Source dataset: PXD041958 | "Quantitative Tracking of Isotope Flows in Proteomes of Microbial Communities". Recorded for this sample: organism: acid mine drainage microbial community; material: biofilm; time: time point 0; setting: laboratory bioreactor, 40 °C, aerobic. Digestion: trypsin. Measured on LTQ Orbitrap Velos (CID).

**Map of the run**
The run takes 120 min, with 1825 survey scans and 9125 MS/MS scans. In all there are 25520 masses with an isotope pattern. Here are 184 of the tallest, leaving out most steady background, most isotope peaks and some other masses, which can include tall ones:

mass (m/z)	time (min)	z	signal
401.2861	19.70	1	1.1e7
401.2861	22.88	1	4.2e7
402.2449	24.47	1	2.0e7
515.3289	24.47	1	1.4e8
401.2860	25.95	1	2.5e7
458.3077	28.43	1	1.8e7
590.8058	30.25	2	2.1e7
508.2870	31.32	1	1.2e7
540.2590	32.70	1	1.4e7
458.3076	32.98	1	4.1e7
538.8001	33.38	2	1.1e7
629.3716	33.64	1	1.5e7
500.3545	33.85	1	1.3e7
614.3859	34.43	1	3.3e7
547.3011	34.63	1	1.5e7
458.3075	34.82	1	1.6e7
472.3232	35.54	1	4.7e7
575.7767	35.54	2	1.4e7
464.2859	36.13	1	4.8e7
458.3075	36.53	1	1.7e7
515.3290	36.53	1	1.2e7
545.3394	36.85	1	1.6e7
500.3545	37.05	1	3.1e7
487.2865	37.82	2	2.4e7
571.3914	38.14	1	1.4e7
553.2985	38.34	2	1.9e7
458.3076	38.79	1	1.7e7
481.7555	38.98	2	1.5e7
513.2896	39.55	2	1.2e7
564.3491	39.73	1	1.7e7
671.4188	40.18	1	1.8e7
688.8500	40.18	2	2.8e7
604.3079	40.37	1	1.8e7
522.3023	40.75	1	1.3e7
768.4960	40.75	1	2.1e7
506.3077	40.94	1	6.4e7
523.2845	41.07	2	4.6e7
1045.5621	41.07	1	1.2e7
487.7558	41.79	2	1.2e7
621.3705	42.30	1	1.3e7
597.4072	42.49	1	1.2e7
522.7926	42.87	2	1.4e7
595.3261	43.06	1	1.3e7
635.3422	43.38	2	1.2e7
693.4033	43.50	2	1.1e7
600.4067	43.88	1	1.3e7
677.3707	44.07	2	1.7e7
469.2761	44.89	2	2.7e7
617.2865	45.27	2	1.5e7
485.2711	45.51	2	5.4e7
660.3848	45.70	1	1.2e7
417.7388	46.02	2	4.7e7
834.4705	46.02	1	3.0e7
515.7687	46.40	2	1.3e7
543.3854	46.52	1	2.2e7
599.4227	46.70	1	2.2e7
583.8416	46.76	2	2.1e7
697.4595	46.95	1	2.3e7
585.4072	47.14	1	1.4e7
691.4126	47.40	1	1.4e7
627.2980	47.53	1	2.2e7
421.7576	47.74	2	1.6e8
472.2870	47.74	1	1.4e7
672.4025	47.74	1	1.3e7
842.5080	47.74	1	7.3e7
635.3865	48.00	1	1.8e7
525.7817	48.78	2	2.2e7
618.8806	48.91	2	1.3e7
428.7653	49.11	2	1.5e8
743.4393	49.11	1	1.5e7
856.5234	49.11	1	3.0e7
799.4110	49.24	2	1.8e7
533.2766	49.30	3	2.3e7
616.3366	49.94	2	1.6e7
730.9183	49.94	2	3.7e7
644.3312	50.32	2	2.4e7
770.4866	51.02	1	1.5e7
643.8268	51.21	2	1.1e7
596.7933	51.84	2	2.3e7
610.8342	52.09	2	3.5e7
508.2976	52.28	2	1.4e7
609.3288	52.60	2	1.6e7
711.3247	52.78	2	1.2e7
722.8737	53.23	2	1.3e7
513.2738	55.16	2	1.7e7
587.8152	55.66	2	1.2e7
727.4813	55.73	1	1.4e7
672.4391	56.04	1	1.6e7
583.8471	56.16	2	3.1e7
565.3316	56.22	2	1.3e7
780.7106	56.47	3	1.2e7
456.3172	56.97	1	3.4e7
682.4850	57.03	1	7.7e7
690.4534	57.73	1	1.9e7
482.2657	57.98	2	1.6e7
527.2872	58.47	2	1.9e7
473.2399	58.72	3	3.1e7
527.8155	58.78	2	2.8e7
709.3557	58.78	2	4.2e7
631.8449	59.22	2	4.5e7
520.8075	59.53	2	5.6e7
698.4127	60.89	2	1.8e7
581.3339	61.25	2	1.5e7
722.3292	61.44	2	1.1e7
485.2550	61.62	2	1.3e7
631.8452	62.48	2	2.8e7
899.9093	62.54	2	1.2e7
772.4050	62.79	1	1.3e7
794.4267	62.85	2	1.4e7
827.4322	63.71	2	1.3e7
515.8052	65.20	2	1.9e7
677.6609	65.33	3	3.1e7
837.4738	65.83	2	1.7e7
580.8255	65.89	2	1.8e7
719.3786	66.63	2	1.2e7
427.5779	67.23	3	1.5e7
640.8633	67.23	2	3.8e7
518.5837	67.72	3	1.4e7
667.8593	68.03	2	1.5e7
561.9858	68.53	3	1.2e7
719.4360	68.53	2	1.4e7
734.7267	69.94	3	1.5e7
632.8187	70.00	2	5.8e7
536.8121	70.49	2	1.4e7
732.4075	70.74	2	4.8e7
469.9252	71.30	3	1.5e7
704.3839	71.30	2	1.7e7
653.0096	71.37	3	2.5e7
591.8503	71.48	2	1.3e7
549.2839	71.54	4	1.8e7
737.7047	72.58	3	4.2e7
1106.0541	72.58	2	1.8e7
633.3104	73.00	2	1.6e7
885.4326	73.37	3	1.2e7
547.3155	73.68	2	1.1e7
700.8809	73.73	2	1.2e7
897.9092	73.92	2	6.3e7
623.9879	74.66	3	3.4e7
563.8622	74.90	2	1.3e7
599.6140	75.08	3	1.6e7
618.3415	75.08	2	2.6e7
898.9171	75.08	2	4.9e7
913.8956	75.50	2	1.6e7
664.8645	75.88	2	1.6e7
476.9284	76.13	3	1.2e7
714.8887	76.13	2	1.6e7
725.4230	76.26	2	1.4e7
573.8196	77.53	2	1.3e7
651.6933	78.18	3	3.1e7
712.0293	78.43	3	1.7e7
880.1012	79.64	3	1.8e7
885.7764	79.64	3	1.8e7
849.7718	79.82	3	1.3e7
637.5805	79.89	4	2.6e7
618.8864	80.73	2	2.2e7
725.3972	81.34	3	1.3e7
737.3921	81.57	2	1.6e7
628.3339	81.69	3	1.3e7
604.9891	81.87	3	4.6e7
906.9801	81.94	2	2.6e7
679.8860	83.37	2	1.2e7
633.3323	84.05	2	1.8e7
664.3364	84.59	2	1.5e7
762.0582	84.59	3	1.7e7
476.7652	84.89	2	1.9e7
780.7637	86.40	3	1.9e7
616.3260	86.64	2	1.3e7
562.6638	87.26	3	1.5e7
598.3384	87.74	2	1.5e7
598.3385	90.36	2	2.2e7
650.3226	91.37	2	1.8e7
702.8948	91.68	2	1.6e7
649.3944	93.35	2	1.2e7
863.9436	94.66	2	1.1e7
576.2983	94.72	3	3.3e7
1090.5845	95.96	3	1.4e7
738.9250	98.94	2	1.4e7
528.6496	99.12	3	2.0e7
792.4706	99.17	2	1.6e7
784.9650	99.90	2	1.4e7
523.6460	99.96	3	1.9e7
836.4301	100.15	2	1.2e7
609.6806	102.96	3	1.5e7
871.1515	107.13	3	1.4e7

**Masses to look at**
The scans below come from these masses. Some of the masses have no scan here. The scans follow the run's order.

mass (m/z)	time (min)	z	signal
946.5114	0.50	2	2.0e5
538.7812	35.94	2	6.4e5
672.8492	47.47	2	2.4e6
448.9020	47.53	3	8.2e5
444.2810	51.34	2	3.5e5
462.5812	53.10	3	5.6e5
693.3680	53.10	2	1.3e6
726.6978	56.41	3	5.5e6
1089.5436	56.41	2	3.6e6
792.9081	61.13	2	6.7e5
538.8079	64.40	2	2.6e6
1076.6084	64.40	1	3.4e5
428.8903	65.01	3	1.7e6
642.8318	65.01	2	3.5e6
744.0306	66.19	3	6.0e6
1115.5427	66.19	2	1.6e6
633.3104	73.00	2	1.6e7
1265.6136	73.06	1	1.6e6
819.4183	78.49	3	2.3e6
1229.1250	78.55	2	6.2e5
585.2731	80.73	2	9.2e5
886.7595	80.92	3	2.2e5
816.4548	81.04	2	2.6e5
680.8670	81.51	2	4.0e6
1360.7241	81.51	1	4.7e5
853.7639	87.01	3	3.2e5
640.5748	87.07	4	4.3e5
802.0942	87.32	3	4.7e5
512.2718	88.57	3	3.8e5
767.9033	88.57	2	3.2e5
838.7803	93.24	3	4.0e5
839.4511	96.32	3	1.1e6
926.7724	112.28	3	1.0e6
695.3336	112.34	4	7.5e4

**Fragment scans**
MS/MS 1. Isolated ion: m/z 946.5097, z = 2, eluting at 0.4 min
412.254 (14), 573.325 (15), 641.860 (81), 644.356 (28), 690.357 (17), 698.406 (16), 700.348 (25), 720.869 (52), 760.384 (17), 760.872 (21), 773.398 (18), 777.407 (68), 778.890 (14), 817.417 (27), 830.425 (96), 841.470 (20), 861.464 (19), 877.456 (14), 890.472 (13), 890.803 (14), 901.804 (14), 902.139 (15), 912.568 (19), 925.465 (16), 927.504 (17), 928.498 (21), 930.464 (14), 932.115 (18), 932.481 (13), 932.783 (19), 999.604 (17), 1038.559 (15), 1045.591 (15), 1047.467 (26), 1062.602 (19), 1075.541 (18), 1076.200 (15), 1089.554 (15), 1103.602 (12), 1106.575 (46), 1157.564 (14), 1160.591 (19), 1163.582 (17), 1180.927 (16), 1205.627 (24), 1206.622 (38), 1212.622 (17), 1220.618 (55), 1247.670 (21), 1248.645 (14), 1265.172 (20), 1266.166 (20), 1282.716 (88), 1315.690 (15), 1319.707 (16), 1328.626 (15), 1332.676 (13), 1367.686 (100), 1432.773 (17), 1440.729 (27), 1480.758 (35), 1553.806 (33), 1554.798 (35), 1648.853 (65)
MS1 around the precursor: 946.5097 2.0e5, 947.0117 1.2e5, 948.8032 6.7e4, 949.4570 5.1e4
Best match: IGIGAIFNYLGEALTDPK
Confidence: firm, 99%
Peak assignments:
573.325: y5
644.356: y6 +A
773.398: y7 +E
830.425: y8 +G
1106.575: y10 +YL
1220.618: y11 +N
1367.686: y12 +F
1480.758: y13 +I
861.464: y16^2+ +IGA
412.254: b5
1062.602: b10
1248.645: b12 +GE
1319.707: b13 +A
1432.773: b14 +L
1648.853: b16 +TD
1089.554: y10-17
932.481: b9-17
1045.591: b10-17

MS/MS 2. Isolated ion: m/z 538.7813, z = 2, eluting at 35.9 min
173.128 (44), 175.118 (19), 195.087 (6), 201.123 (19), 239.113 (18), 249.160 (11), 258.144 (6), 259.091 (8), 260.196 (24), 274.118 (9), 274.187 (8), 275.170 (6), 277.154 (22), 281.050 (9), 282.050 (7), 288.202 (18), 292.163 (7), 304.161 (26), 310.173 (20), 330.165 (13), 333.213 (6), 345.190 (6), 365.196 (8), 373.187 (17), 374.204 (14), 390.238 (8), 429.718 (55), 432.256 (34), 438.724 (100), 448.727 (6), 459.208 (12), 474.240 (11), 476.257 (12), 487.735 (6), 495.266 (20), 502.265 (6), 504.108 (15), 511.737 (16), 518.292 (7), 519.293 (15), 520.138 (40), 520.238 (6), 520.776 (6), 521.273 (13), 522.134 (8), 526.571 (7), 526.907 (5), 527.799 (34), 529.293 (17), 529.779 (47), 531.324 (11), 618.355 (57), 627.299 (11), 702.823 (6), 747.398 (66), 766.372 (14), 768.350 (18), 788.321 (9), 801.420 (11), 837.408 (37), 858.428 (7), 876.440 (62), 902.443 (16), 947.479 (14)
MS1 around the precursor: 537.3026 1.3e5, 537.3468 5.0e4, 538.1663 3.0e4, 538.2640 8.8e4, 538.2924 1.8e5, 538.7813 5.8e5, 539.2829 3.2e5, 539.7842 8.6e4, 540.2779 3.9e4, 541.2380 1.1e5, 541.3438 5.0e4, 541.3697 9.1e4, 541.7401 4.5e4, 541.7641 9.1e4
Best match: SLEQ[Deamidated]SVKER
Confidence: firm, 99%
Peak assignments:
175.118: y1 +R
304.161: y2 +E
432.256: y3 +K
531.324: y4 +V
618.355: y5 +S
747.398: y6 +Q[Deamidated]
374.204: y6^2+
876.440: y7 +E
438.724: y7^2+
495.266: y8^2+ +L
201.123: b2 +SL
330.165: b3 +E
459.208: b4 +Q[Deamidated]
902.443: b8
365.196: y6-18^2+
858.428: y7-18
429.718: y7-18^2+
627.299: b6-18
173.128: a2
529.779: parent-18^2+
258.144: internal-KE
259.091: internal-EQ[Deamidated]

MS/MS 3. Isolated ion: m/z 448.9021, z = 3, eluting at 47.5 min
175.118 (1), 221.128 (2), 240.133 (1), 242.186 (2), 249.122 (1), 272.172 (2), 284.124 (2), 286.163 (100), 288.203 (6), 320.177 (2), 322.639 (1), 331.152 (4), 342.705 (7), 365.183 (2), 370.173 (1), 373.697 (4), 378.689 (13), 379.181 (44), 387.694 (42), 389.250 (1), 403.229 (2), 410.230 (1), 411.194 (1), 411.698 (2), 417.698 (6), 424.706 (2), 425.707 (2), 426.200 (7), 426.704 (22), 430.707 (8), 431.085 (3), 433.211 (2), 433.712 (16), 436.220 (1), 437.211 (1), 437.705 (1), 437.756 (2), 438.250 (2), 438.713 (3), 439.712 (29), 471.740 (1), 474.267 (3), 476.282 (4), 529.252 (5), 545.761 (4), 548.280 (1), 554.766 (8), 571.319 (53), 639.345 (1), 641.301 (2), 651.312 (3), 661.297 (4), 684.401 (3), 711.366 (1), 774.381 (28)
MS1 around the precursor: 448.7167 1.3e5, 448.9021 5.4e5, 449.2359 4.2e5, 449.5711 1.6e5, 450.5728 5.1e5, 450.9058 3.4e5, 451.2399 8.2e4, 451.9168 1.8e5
Best match: MKANSELPADIR
Confidence: firm, 99%
Peak assignments:
175.118: y1 +R
288.203: y2 +I
403.229: y3 +D
474.267: y4 +A
571.319: y5 +P
286.163: y5^2+
684.401: y6 +L
342.705: y6^2+
661.297: b6
331.152: b6^2+
774.381: b7 +L
387.694: b7^2+
436.220: b8^2+ +P
471.740: b9^2+ +A
529.252: b10^2+ +D
322.639: b6-17^2+
378.689: b7-18^2+
379.181: b7-17^2+
284.124: internal-PAD

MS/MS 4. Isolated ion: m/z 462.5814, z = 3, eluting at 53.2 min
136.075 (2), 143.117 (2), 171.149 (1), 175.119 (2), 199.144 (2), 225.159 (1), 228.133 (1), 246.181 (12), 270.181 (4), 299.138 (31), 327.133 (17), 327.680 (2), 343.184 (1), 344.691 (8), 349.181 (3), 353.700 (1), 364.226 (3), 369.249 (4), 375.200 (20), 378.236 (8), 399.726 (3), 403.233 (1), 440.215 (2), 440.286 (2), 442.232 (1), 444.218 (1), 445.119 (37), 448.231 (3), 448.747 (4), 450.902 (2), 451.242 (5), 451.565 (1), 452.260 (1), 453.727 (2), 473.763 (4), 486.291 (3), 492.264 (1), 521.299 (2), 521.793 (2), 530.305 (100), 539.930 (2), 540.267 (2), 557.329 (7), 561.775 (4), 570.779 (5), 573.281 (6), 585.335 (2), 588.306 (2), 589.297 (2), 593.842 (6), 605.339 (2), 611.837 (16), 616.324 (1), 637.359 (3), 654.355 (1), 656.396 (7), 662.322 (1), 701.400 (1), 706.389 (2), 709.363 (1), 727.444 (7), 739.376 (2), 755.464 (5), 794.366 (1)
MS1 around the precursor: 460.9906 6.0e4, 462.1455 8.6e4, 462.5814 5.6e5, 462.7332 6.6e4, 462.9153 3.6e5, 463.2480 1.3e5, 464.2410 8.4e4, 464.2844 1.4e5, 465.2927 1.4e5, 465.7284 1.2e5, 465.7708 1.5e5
Best match: YYIKENLSEVK
Confidence: firm, 98%
Peak assignments:
246.181: y2 +VK
473.763: y8^2+
530.305: y9^2+ +I
611.837: y10^2+ +Y
327.133: b2 +YY
440.215: b3 +I
349.181: b5^2+ +KE
570.779: b9^2+
557.329: y5-18
521.299: y9-18^2+
521.793: y9-17^2+
794.366: b6-17
561.775: b9-18^2+
299.138: a2
228.133: internal-NL
136.075: imm. Y

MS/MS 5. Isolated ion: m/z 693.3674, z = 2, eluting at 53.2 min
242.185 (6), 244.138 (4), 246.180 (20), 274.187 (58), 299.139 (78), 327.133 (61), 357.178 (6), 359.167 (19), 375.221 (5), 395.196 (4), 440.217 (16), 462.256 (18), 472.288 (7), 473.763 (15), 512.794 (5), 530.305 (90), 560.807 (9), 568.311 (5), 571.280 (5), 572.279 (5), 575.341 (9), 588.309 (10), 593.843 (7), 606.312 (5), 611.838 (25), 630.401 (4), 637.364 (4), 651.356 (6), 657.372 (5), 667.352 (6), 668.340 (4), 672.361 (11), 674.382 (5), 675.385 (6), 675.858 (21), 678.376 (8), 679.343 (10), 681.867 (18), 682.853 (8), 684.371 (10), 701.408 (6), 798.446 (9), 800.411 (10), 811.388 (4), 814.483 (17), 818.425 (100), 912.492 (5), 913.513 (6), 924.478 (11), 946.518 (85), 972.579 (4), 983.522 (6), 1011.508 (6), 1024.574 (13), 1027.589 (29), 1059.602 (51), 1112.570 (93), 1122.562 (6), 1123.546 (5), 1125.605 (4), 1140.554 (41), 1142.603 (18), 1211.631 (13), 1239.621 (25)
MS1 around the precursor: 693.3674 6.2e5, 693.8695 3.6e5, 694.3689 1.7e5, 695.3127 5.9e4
Same neutral mass as scan 4, at another charge and at about the same time. Recurring here: scan 4's b2, b3, y2, y8^2+, y9^2+ and y10^2+.
Best match: YYIKENLSEVK
Confidence: firm, 99%
Peak assignments:
246.180: y2 +VK
375.221: y3 +E
462.256: y4 +S
575.341: y5 +L
818.425: y7 +EN
946.518: y8 +K
473.763: y8^2+
1059.602: y9 +I
530.305: y9^2+
611.838: y10^2+ +Y
327.133: b2 +YY
440.217: b3 +I
568.311: b4 +K
924.478: b7 +ENL
1011.508: b8 +S
1140.554: b9 +E
1239.621: b10 +V
672.361: y6-17
800.411: y7-18
679.343: b5-18
299.139: a2
983.522: a8
1211.631: a10
242.185: internal-IK
357.178: internal-ENL

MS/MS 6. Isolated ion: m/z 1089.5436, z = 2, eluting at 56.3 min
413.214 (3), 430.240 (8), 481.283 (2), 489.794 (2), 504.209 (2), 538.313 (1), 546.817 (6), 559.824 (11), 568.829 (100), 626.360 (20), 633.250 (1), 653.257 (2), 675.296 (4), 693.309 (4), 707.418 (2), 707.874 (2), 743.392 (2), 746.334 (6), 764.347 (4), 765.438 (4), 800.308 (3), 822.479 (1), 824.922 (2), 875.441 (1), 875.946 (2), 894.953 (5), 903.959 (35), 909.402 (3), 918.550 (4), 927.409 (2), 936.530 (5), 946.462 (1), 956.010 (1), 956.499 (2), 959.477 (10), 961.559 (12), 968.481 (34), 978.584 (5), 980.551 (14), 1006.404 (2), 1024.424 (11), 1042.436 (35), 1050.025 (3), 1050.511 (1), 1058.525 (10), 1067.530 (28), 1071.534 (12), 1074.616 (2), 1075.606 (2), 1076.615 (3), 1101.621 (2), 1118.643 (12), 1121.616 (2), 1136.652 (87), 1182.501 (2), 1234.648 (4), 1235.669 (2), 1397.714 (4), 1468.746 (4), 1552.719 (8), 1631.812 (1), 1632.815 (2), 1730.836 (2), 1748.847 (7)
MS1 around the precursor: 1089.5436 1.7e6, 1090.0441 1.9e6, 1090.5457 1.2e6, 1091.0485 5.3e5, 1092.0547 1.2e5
Best match: LEEGTYAYDGTPVRPVPGTR
Confidence: firm, 98%
Peak assignments:
430.240: y4
626.360: y6 +PV
978.584: y9 +PVR
1136.652: y11 +GT
568.829: y11^2+
707.874: y13^2+ +YD
743.392: y14^2+ +A
824.922: y15^2+ +Y
875.441: y16^2+ +T
903.959: y17^2+ +G
968.481: y18^2+ +E
693.309: b6
764.347: b7 +A
927.409: b8 +Y
1042.436: b9 +D
1552.719: b14
1748.847: b16 +PV
413.214: y4-17
765.438: y7-17
961.559: y9-17
1118.643: y11-18
559.824: y11-18^2+
1234.648: y12-17
1397.714: y13-17
1468.746: y14-17
1631.812: y15-17
894.953: y17-18^2+
959.477: y18-18^2+
675.296: b6-18
746.334: b7-18
909.402: b8-18
1024.424: b9-18
1182.501: b11-18
1730.836: b16-18
875.946: y16^2+ iso1
1632.815: y15-17 iso1

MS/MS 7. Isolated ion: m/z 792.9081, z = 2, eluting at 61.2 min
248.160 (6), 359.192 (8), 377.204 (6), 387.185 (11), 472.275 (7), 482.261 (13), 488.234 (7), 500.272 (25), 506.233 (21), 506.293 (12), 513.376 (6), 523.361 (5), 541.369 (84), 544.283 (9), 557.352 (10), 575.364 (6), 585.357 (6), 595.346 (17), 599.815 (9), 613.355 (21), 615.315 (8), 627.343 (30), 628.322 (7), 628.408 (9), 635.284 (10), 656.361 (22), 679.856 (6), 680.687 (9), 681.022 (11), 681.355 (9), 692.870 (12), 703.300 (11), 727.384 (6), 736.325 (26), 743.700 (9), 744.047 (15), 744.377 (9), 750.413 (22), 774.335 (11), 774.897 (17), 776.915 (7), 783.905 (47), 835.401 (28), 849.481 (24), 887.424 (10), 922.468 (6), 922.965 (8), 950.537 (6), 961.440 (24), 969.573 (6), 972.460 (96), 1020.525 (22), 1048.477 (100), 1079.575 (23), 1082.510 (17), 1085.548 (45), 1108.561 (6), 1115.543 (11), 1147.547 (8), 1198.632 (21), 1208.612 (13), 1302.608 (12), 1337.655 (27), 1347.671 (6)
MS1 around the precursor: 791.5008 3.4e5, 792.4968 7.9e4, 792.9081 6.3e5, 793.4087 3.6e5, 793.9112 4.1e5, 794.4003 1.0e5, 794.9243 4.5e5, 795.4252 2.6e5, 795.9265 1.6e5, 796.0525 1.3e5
Best match: GSEILIHVTEEETK
Confidence: firm, 99%
Peak assignments:
248.160: y2 +TK
377.204: y3 +E
635.284: y5 +EE
736.325: y6 +T
835.401: y7 +V
972.460: y8 +H
1085.548: y9 +I
1198.632: y10 +L
599.815: y10^2+
656.361: y11^2+ +I
387.185: b4
500.272: b5 +L
613.355: b6 +I
750.413: b7 +H
849.481: b8 +V
950.537: b9 +T
1079.575: b10 +E
1208.612: b11 +E
1337.655: b12 +E
359.192: y3-18
488.234: y4-18
482.261: b5-18
595.346: b6-18
472.275: a5
585.357: a6
783.905: parent-18^2+

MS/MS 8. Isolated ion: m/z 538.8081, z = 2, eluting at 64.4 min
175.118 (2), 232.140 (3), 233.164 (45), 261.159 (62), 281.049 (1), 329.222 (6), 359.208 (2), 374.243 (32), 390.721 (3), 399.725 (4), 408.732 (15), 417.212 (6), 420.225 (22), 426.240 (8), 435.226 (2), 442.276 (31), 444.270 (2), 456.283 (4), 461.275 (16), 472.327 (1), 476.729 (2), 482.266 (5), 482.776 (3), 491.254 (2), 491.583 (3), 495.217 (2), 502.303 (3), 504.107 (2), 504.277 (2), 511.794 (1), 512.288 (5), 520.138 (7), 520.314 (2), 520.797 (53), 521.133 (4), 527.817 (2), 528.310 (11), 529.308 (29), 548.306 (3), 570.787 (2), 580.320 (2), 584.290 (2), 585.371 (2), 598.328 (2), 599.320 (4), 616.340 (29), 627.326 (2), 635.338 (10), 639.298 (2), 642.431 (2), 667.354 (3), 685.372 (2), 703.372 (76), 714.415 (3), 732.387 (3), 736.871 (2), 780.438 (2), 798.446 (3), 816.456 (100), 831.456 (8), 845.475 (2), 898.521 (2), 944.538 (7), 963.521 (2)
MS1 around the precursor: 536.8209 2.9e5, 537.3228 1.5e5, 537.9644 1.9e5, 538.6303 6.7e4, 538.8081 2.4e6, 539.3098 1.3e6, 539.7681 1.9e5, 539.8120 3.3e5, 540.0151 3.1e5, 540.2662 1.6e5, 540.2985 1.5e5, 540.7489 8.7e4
Best match: IFISSSPLGR
Confidence: firm, 99%
Peak assignments:
175.118: y1 +R
232.140: y2 +G
442.276: y4 +PL
529.308: y5 +S
616.340: y6 +S
703.372: y7 +S
816.456: y8 +I
408.732: y8^2+
963.521: y9 +F
482.266: y9^2+
261.159: b2 +IF
374.243: b3 +I
461.275: b4 +S
548.306: b5 +S
635.338: b6 +S
732.387: b7 +P
845.475: b8 +L
598.328: y6-18
798.446: y8-18
399.725: y8-18^2+
233.164: a2
520.314: a5
435.226: internal-FISS

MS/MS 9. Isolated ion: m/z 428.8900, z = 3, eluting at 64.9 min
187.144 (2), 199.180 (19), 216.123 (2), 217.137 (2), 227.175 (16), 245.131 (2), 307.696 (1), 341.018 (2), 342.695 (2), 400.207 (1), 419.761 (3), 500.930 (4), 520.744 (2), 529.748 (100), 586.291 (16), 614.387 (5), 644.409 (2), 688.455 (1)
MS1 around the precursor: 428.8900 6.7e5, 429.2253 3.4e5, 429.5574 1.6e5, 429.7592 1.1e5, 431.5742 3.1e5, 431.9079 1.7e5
Best match: ILGSDDSFFKR
Confidence: good, 90%
Peak assignments:
342.695: y5^2+
400.207: y6^2+ +D
529.748: y9^2+ +GSD
586.291: y10^2+ +L
227.175: b2 +IL
520.744: y9-18^2+
199.180: a2

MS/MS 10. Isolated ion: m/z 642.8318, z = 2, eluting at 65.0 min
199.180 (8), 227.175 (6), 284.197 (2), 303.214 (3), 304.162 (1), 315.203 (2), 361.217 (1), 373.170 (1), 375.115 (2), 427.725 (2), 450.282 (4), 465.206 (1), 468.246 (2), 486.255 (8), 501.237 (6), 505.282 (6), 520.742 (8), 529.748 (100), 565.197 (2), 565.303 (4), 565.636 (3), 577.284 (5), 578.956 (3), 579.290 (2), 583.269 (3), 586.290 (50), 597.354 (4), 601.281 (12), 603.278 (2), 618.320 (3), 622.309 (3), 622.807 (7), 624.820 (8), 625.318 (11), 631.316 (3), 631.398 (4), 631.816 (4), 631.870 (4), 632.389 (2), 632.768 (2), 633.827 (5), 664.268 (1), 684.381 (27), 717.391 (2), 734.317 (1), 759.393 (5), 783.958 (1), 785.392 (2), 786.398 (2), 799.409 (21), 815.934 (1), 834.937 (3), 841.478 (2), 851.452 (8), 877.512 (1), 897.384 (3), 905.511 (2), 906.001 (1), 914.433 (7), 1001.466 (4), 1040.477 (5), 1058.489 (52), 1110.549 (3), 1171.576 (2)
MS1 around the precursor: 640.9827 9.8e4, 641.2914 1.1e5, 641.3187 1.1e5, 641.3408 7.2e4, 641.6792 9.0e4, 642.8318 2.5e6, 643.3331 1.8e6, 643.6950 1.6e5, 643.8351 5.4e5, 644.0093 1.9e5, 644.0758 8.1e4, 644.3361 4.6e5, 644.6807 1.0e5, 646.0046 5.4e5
The same neutral mass as scan 9, in a different charge state and at about the same time. Shared peaks include that scan's b2, y9^2+ and y10^2+.
Best match: ILGSDDSFFKR
Confidence: firm, 99%
Peak assignments:
303.214: y2 +KR
450.282: y3 +F
597.354: y4 +F
684.381: y5 +S
799.409: y6 +D
914.433: y7 +D
1001.466: y8 +S
501.237: y8^2+
1058.489: y9 +G
529.748: y9^2+
1171.576: y10 +L
586.290: y10^2+
227.175: b2 +IL
284.197: b3 +G
486.255: b5 +SD
601.281: b6 +D
1110.549: b10
1040.477: y9-18
520.742: y9-18^2+
577.284: y10-18^2+
468.246: b5-18
583.269: b6-18
199.180: a2
633.827: parent-18^2+
373.170: internal-LGSD
375.115: internal-GSDD

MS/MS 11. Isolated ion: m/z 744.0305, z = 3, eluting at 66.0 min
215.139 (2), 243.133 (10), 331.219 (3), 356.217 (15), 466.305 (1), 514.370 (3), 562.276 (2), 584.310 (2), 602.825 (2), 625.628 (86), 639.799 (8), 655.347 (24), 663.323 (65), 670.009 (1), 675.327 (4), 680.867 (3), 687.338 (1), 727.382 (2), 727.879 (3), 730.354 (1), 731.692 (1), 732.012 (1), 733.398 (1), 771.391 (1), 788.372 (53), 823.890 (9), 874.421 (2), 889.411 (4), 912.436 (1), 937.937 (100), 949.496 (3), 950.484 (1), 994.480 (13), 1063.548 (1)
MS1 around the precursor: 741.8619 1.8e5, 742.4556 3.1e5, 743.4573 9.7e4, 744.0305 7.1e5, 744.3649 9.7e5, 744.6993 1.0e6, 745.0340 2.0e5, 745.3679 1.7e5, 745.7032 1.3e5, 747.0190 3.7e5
Best match: LELPMAPEPETPESNRYTR
Confidence: good, 90%
Peak assignments:
562.276: y9^2+
675.327: y11^2+ +PE
788.372: y13^2+ +PE
823.890: y14^2+ +A
889.411: y15^2+ +M
937.937: y16^2+ +P
625.628: y16^3+
994.480: y17^2+ +L
663.323: y17^3+
243.133: b2 +LE
356.217: b3 +L
584.310: b5 +PM
655.347: b6 +A
215.139: a2

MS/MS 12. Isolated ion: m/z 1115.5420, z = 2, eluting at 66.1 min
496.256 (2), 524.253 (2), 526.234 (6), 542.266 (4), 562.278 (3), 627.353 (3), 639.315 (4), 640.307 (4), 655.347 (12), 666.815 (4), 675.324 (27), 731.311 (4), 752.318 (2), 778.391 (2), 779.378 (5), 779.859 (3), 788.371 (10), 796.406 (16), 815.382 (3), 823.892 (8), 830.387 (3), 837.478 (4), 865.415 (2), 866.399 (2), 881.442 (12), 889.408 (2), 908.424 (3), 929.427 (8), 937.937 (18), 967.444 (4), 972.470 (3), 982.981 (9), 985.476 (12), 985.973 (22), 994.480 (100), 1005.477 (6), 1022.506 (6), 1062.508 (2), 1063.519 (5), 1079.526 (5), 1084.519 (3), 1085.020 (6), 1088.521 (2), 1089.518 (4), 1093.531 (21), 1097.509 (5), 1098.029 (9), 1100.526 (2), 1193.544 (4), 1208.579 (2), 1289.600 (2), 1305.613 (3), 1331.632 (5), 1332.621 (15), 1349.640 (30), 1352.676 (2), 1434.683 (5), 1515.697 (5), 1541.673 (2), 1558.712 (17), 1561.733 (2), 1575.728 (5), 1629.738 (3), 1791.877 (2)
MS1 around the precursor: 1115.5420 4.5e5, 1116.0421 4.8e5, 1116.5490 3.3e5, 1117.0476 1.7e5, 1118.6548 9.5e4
Same neutral mass as scan 11, in a different charge state and at about the same time. Recurring here: scan 11's b6, y9^2+, y11^2+, y13^2+, y14^2+, y15^2+, y16^2+ and y17^2+.
Best match: LELPMAPEPETPESNRYTR
Confidence: firm, 99%
Peak assignments:
796.406: y6
1022.506: y8 +PE
562.278: y9^2+ +T
1349.640: y11 +PE
675.324: y11^2+
1575.728: y13 +PE
788.371: y13^2+
823.892: y14^2+ +A
889.408: y15^2+ +M
937.937: y16^2+ +P
994.480: y17^2+ +L
655.347: b6
881.442: b8 +PE
1208.579: b11 +PET
1434.683: b13 +PE
778.391: y6-18
779.378: y6-17
908.424: y7-17
1005.477: y8-17
1331.632: y11-18
1332.621: y11-17
666.815: y11-17^2+
1558.712: y13-17
779.859: y13-17^2+
1629.738: y14-17
815.382: y14-17^2+
929.427: y16-17^2+
985.476: y17-18^2+
985.973: y17-17^2+
1089.518: b10-18
627.353: a6
526.234: internal-PMAPE

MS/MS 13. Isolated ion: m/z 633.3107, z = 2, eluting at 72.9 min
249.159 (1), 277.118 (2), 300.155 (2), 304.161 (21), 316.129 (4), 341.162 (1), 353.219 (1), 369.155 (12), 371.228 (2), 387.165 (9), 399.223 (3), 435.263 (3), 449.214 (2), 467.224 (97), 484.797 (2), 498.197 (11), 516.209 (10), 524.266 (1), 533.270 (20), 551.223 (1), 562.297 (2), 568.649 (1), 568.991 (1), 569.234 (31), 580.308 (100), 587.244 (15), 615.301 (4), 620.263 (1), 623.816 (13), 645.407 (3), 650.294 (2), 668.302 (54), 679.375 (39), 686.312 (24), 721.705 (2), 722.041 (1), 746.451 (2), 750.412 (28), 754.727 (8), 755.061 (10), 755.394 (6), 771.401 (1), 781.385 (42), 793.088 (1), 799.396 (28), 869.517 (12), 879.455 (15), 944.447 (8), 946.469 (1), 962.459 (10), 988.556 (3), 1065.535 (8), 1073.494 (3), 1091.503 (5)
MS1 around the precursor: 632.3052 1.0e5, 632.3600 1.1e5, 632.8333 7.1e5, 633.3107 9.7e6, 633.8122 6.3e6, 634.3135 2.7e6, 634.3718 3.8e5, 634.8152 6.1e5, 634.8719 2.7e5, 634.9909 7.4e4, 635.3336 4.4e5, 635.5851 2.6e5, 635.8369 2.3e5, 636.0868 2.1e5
Best match: Q[Deamidated]AWEAVIYER
Confidence: firm, 99%
Peak assignments:
304.161: y2 +ER
467.224: y3 +Y
580.308: y4 +I
679.375: y5 +V
750.412: y6 +A
879.455: y7 +E
1065.535: y8 +W
533.270: y8^2+
387.165: b3 +Q[Deamidated]AW
516.209: b4 +E
587.244: b5 +A
686.312: b6 +V
799.396: b7 +I
962.459: b8 +Y
1091.503: b9 +E
449.214: y3-18
562.297: y4-18
524.266: y8-18^2+
369.155: b3-18
498.197: b4-18
569.234: b5-18
668.302: b6-18
781.385: b7-18
944.447: b8-18
1073.494: b9-18
771.401: a7
300.155: internal-EAV
316.129: internal-WE

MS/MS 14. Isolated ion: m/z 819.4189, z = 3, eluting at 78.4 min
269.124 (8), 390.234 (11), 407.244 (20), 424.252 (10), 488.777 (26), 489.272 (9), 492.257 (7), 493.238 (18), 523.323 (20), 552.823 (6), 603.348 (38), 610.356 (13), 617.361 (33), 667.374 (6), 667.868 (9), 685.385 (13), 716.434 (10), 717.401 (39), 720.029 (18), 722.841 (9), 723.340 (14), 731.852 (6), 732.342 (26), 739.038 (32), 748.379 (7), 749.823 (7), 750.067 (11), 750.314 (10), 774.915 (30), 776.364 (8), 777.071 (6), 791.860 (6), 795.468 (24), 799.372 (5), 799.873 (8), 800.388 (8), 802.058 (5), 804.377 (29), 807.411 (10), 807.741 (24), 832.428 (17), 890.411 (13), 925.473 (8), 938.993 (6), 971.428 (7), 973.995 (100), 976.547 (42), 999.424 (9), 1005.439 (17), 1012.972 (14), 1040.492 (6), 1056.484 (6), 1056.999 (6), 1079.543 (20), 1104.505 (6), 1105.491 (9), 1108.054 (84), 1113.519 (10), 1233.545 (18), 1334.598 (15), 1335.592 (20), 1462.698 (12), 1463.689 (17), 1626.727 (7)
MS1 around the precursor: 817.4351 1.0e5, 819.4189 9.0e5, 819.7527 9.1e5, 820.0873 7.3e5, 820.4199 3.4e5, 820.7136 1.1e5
Best match: QLGPNPWDDVETKYPVGAVVSGK
Confidence: firm, 99%
Peak assignments:
390.234: y4
617.361: y7 +GAV
716.434: y8 +V
407.244: y9^2+ +P
976.547: y10 +Y
488.777: y10^2+
552.823: y11^2+ +K
603.348: y12^2+ +T
667.868: y13^2+ +E
717.401: y14^2+ +V
774.915: y15^2+ +D
832.428: y16^2+ +D
925.473: y17^2+ +W
973.995: y18^2+ +P
1079.543: y20^2+ +PN
720.029: y20^3+
1108.054: y21^2+ +G
739.038: y21^3+
795.468: y9-18
492.257: b5-18
493.238: b5-17
776.364: b7-17
890.411: b8-18
1005.439: b9-18
1104.505: b10-18
1105.491: b10-17
1233.545: b11-18
1334.598: b12-18
1335.592: b12-17
1462.698: b13-18
1463.689: b13-17
731.852: b13-18^2+
732.342: b13-17^2+
1626.727: b14-17
269.124: internal-GPN
424.252: internal-PVGAV
523.323: internal-PVGAVV

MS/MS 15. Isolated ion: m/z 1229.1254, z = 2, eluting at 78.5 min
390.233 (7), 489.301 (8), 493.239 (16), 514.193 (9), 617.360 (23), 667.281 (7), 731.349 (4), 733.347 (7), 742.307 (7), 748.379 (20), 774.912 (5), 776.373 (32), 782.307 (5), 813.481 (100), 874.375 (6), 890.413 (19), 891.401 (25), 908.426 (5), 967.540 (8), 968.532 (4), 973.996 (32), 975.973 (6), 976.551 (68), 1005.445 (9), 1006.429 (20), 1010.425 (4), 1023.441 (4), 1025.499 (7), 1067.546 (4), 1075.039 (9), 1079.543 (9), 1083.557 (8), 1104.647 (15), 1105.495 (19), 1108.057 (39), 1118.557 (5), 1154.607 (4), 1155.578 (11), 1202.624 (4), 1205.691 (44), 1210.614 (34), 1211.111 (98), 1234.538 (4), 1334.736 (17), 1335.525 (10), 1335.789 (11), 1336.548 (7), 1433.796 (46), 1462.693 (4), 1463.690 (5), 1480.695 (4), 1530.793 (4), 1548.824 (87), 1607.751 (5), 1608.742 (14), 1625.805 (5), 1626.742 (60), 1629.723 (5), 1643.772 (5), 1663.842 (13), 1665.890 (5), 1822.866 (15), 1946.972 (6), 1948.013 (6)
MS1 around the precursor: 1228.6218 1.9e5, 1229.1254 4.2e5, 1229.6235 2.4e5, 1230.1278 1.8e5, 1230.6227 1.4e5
Best match: QLGPNPWDDVETKYPVGAVVSGK as its M+1 isotope
Confidence: firm, 99%
Peak assignments:
390.233: y4
489.301: y5 +V
617.360: y7 +GA
813.481: y9 +PV
976.551: y10 +Y
1104.647: y11 +K
1205.691: y12 +T
1334.736: y13 +E
1433.796: y14 +V
1548.824: y15 +D
774.912: y15^2+
1663.842: y16 +D
1946.972: y18 +PW
973.996: y18^2+
1079.543: y20^2+ +PN
1108.057: y21^2+ +G
908.426: b8
1023.441: b9 +D
1480.695: b13
1643.772: b14 +Y
1083.557: b20^2+
1155.578: b22^2+ +SG
1530.793: y15-18
493.239: b5-17
776.373: b7-17
890.413: b8-18
891.401: b8-17
1005.445: b9-18
1006.429: b9-17
1105.495: b10-17
1234.538: b11-17
1462.693: b13-18
1463.690: b13-17
1626.742: b14-17
1822.866: b16-17
975.973: b18-17^2+
1025.499: b19-17^2+
1075.039: b20-17^2+
1118.557: b21-17^2+
514.193: internal-PWDD
742.307: internal-PWDDVE

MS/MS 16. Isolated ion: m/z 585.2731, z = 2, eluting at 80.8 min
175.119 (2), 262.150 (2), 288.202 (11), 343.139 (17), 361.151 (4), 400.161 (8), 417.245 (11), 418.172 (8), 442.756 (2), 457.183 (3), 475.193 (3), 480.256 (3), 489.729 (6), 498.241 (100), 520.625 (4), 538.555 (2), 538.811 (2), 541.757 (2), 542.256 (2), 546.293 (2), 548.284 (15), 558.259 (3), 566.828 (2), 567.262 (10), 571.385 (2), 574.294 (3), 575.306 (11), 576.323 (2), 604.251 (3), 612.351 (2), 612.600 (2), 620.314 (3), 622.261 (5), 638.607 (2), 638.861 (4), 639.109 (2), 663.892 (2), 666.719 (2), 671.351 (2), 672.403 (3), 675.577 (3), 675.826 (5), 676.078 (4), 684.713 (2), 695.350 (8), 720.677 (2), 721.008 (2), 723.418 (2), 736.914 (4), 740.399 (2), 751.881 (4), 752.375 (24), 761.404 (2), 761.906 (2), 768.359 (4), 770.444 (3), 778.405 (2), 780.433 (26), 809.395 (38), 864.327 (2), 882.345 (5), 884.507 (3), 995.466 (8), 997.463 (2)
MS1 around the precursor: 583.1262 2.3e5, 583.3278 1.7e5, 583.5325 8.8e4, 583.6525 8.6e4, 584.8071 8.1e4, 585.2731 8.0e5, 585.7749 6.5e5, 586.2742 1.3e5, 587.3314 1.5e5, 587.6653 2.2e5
Best match: SSWGGFMELR
Confidence: firm, 99%
Peak assignments:
175.119: y1 +R
288.202: y2 +L
417.245: y3 +E
548.284: y4 +M
695.350: y5 +F
752.375: y6 +G
809.395: y7 +G
995.466: y8 +W
498.241: y8^2+
541.757: y9^2+ +S
361.151: b3 +SSW
418.172: b4 +G
475.193: b5 +G
622.261: b6 +F
882.345: b8 +ME
489.729: y8-17^2+
343.139: b3-18
400.161: b4-18
457.183: b5-18
604.251: b6-18
864.327: b8-18
542.256: y9^2+ iso1

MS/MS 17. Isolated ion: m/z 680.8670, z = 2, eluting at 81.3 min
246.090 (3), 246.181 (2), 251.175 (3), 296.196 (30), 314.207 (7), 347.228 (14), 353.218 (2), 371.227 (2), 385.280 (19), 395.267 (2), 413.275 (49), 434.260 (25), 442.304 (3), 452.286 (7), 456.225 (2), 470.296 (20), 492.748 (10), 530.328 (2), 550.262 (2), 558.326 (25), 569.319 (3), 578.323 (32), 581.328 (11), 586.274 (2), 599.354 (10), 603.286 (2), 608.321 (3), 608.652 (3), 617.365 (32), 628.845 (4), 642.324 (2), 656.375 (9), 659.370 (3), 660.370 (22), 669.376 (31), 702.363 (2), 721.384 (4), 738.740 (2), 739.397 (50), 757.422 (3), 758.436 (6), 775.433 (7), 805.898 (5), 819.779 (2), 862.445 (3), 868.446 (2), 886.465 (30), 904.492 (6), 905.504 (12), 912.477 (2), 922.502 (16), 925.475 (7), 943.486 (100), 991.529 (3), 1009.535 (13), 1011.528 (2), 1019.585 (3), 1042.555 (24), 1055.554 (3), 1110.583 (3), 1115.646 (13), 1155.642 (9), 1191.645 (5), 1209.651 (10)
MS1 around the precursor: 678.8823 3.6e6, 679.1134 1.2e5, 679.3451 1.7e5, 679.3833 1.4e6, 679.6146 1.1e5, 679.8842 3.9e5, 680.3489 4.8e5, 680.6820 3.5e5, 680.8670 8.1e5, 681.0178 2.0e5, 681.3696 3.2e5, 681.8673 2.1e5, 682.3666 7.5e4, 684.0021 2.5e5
Best match: MNPIFVEAVVGGK
Confidence: good, 90%
Peak assignments:
530.328: y6
659.370: y7 +E
758.436: y8 +V
905.504: y9 +F
1115.646: y11 +PI
558.326: y11^2+
246.090: b2 +MN
456.225: b4 +PI
603.286: b5 +F
702.363: b6 +V
586.274: b5-17

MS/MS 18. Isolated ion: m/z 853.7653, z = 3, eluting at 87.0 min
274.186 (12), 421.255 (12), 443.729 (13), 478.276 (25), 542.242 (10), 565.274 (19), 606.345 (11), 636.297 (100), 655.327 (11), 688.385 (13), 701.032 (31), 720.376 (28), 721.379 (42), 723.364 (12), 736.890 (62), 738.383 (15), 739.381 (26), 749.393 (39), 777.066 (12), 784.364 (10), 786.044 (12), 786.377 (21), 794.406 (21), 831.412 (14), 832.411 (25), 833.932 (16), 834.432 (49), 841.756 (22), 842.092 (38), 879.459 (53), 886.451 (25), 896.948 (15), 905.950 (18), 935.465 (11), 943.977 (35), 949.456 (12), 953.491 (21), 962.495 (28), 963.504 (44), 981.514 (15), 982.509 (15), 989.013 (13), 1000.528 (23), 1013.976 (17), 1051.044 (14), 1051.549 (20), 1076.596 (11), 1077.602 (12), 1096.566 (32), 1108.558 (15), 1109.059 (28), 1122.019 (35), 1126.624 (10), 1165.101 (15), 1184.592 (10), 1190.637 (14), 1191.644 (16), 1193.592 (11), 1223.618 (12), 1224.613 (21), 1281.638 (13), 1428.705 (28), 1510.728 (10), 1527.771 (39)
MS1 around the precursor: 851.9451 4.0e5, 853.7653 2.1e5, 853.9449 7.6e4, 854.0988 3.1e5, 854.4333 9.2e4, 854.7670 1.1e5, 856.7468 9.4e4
Best match: ETLDTLQ[Deamidated]GLDRGPYLHLAFGGER
Confidence: firm, 99%
Peak assignments:
565.274: y5
749.393: y7 +LA
886.451: y8 +H
443.729: y8^2+
736.890: y13^2+
794.406: y14^2+ +D
879.459: y16^2+ +GL
943.977: y17^2+ +Q[Deamidated]
1000.528: y18^2+ +L
1051.044: y19^2+ +T
1108.558: y20^2+ +D
1165.101: y21^2+ +L
777.066: y21^3+
905.950: b16^2+
962.495: b17^2+ +L
982.509: y9-17
935.465: y17-17^2+
542.242: b5-18
655.327: b6-18
784.364: b7-18
896.948: b16-18^2+
953.491: b17-18^2+
989.013: b18-18^2+
1051.549: y19^2+ iso1
1109.059: y20^2+ iso1

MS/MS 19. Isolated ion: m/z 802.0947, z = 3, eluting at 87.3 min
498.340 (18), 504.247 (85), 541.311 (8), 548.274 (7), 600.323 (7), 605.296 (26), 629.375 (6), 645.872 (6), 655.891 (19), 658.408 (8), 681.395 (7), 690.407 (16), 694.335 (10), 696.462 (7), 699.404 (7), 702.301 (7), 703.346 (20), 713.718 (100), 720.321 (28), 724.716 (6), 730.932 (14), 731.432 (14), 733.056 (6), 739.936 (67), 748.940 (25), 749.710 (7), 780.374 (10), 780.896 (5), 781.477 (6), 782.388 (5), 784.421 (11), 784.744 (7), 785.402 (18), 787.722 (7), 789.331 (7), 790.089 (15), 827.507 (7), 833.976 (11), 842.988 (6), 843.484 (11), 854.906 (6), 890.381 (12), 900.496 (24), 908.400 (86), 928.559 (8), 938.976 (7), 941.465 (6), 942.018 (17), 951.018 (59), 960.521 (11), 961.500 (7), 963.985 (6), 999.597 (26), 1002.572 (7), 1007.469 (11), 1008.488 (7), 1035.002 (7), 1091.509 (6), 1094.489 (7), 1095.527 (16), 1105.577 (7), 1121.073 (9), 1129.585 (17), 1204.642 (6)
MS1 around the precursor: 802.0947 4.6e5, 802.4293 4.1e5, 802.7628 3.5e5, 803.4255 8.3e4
Best match: VLLKEIMTAPLTSVTSDTPMEK
Confidence: firm, 99%
Peak assignments:
504.247: y4
605.296: y5 +T
720.321: y6 +D
908.400: y8 +TS
1007.469: y9 +V
1094.489: y10 +S
703.346: y13^2+ +PLT
854.906: y16^2+ +MTA
696.462: b6
827.507: b7 +M
928.559: b8 +T
999.597: b9 +A
655.891: b12^2+ +PLT
699.404: b13^2+ +S
748.940: b14^2+ +V
842.988: b16^2+ +TS
900.496: b17^2+ +D
951.018: b18^2+ +T
1129.585: b21^2+ +PME
702.301: y6-18
890.381: y8-18
694.335: y13-18^2+
780.374: y15-18^2+
690.407: b13-18^2+
739.936: b14-18^2+
833.976: b16-18^2+
942.018: b18-18^2+
1121.073: b21-17^2+
843.484: b16^2+ iso1

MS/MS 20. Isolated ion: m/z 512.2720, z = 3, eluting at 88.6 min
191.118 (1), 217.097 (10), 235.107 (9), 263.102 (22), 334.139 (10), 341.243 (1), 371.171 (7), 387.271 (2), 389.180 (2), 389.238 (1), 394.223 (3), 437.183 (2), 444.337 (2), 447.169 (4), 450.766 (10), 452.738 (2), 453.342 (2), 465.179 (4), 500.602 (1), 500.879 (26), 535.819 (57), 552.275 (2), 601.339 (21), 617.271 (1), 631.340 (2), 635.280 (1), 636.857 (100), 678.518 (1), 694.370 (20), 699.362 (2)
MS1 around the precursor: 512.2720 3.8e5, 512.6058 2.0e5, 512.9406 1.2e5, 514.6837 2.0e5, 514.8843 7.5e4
Best match: FDAMGILREDLVR
Confidence: firm, 99%
Peak assignments:
387.271: y3 +LVR
631.340: y5 +ED
394.223: y6^2+ +R
450.766: y7^2+ +L
535.819: y9^2+ +GI
601.339: y10^2+ +M
636.857: y11^2+ +A
694.370: y12^2+ +D
263.102: b2 +FD
334.139: b3 +A
465.179: b4 +M
635.280: b6 +GI
452.738: b8^2+ +LR
447.169: b4-18
617.271: b6-18
235.107: a2
437.183: a4

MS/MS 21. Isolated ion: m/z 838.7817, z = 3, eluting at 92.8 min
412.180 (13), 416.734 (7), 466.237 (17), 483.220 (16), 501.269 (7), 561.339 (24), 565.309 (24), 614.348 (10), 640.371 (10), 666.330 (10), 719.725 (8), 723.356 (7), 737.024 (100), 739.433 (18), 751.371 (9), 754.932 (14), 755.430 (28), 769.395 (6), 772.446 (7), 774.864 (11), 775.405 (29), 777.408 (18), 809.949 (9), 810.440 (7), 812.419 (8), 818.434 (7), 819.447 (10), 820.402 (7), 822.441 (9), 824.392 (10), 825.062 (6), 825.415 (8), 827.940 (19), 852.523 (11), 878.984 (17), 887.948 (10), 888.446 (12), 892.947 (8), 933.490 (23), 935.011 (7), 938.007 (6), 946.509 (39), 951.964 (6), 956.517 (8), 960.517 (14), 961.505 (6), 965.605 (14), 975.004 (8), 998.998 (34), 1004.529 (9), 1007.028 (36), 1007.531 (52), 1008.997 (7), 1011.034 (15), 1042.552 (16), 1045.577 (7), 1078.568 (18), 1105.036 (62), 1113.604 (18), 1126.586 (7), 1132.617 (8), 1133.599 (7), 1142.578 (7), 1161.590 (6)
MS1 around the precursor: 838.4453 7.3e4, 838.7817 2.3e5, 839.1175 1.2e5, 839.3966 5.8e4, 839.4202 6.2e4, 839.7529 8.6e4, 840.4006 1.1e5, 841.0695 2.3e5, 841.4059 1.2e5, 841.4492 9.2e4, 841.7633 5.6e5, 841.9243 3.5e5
Best match: IVAADAVVILDDDASVNPAVVYGAR as its M+1 isotope
Confidence: good, 90%
Peak assignments:
466.237: y4
565.309: y5 +V
416.734: y8^2+ +PAV
946.509: y9 +N
1045.577: y10 +V
1132.617: y11 +S
774.864: y15^2+
887.948: y17^2+ +IL
640.371: b7
739.433: b8 +V
852.523: b9 +I
965.605: b10 +L
1142.578: y23-17^2+
888.446: y17^2+ iso1

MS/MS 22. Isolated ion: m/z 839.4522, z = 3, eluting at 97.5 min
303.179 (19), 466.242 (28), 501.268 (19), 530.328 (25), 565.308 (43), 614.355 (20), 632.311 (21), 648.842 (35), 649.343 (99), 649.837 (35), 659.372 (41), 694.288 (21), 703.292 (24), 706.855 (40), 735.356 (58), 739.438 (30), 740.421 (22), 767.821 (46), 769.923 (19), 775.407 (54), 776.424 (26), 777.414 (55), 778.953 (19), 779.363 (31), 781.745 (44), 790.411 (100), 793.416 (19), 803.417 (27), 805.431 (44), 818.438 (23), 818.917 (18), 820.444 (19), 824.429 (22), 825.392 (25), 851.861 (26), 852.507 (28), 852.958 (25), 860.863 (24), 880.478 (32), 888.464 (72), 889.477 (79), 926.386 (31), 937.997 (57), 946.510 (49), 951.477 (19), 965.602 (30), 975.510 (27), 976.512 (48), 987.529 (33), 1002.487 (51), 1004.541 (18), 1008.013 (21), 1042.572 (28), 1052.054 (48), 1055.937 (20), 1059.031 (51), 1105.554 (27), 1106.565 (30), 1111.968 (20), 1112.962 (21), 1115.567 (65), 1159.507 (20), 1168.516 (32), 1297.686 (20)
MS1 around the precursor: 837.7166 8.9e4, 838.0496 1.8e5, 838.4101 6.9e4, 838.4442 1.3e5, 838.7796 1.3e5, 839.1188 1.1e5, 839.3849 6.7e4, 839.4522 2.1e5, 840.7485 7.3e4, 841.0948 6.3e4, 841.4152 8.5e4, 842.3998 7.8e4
Best match: IVAADAVVILDDDASVNPAVVYGAR as its M+3 isotope
Confidence: fair, 80%
Not ruled out: something unlisted (speculative, 20%)
Peak assignments:
303.179: y3 +GAR
466.242: y4 +Y
565.308: y5 +V
946.510: y9
1115.567: y22^2+
739.438: b8
852.507: b9 +I
965.602: b10 +L
1106.565: y22-18^2+

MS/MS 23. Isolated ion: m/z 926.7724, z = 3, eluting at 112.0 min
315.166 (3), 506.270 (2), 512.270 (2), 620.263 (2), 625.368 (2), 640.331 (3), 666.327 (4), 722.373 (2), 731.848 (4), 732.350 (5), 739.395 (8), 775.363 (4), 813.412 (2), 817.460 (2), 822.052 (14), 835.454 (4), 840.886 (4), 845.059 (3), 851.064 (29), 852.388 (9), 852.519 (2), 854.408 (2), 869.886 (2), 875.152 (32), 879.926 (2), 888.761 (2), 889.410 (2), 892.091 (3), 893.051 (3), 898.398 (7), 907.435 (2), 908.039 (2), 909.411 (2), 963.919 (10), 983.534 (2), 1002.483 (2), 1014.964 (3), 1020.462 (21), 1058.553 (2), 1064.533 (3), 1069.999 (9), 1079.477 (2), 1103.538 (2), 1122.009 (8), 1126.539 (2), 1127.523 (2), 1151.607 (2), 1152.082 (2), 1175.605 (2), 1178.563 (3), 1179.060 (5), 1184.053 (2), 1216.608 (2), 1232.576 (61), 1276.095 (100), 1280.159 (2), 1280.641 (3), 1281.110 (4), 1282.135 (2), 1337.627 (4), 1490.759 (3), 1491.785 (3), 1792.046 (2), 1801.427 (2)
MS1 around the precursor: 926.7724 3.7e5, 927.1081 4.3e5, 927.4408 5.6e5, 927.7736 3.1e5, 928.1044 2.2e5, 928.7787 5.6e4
Best match: NISPDLVLMDMSMPMIDGWEATRR
Confidence: firm, 99%
Peak assignments:
666.327: y11^2+
731.848: y12^2+ +M
775.363: y13^2+ +S
840.886: y14^2+ +M
898.398: y15^2+ +D
963.919: y16^2+ +M
1020.462: y17^2+ +L
1069.999: y18^2+ +V
1126.539: y19^2+ +L
1184.053: y20^2+ +D
1232.576: y21^2+ +P
822.052: y21^3+
1276.095: y22^2+ +S
851.064: y22^3+
888.761: y23^3+ +I
315.166: b3 +NIS
640.331: b6 +PDL
739.395: b7 +V
722.373: b7-17
835.454: b8-17
732.350: y12^2+ iso1

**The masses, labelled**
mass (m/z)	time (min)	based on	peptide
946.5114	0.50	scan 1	IGIGAIFNYLGEALTDPK
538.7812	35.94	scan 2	SLEQ[Deamidated]SVKER
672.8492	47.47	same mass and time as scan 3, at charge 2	MKANSELPADIR
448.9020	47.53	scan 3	MKANSELPADIR
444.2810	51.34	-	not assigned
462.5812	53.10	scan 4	YYIKENLSEVK
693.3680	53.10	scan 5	YYIKENLSEVK
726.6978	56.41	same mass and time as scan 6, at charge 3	LEEGTYAYDGTPVRPVPGTR
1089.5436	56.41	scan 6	LEEGTYAYDGTPVRPVPGTR
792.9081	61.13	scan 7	GSEILIHVTEEETK
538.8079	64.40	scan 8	IFISSSPLGR
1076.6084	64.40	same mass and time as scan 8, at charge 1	IFISSSPLGR
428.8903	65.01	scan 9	ILGSDDSFFKR
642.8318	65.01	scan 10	ILGSDDSFFKR
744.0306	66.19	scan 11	LELPMAPEPETPESNRYTR
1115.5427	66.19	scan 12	LELPMAPEPETPESNRYTR
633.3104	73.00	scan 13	Q[Deamidated]AWEAVIYER
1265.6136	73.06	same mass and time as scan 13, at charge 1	Q[Deamidated]AWEAVIYER
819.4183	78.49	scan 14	QLGPNPWDDVETKYPVGAVVSGK
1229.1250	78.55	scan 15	QLGPNPWDDVETKYPVGAVVSGK as its M+1 isotope
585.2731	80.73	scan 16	SSWGGFMELR
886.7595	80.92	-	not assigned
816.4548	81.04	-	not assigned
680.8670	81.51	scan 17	MNPIFVEAVVGGK
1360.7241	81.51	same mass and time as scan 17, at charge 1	MNPIFVEAVVGGK
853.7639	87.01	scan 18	ETLDTLQ[Deamidated]GLDRGPYLHLAFGGER
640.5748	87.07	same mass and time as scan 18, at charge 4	ETLDTLQ[Deamidated]GLDRGPYLHLAFGGER
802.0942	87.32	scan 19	VLLKEIMTAPLTSVTSDTPMEK
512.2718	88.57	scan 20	FDAMGILREDLVR
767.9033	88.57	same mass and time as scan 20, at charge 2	FDAMGILREDLVR
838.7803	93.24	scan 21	IVAADAVVILDDDASVNPAVVYGAR as its M+1 isotope
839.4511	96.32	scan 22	IVAADAVVILDDDASVNPAVVYGAR as its M+3 isotope (uncertain)
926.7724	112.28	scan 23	NISPDLVLMDMSMPMIDGWEATRR
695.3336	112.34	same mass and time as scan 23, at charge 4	NISPDLVLMDMSMPMIDGWEATRR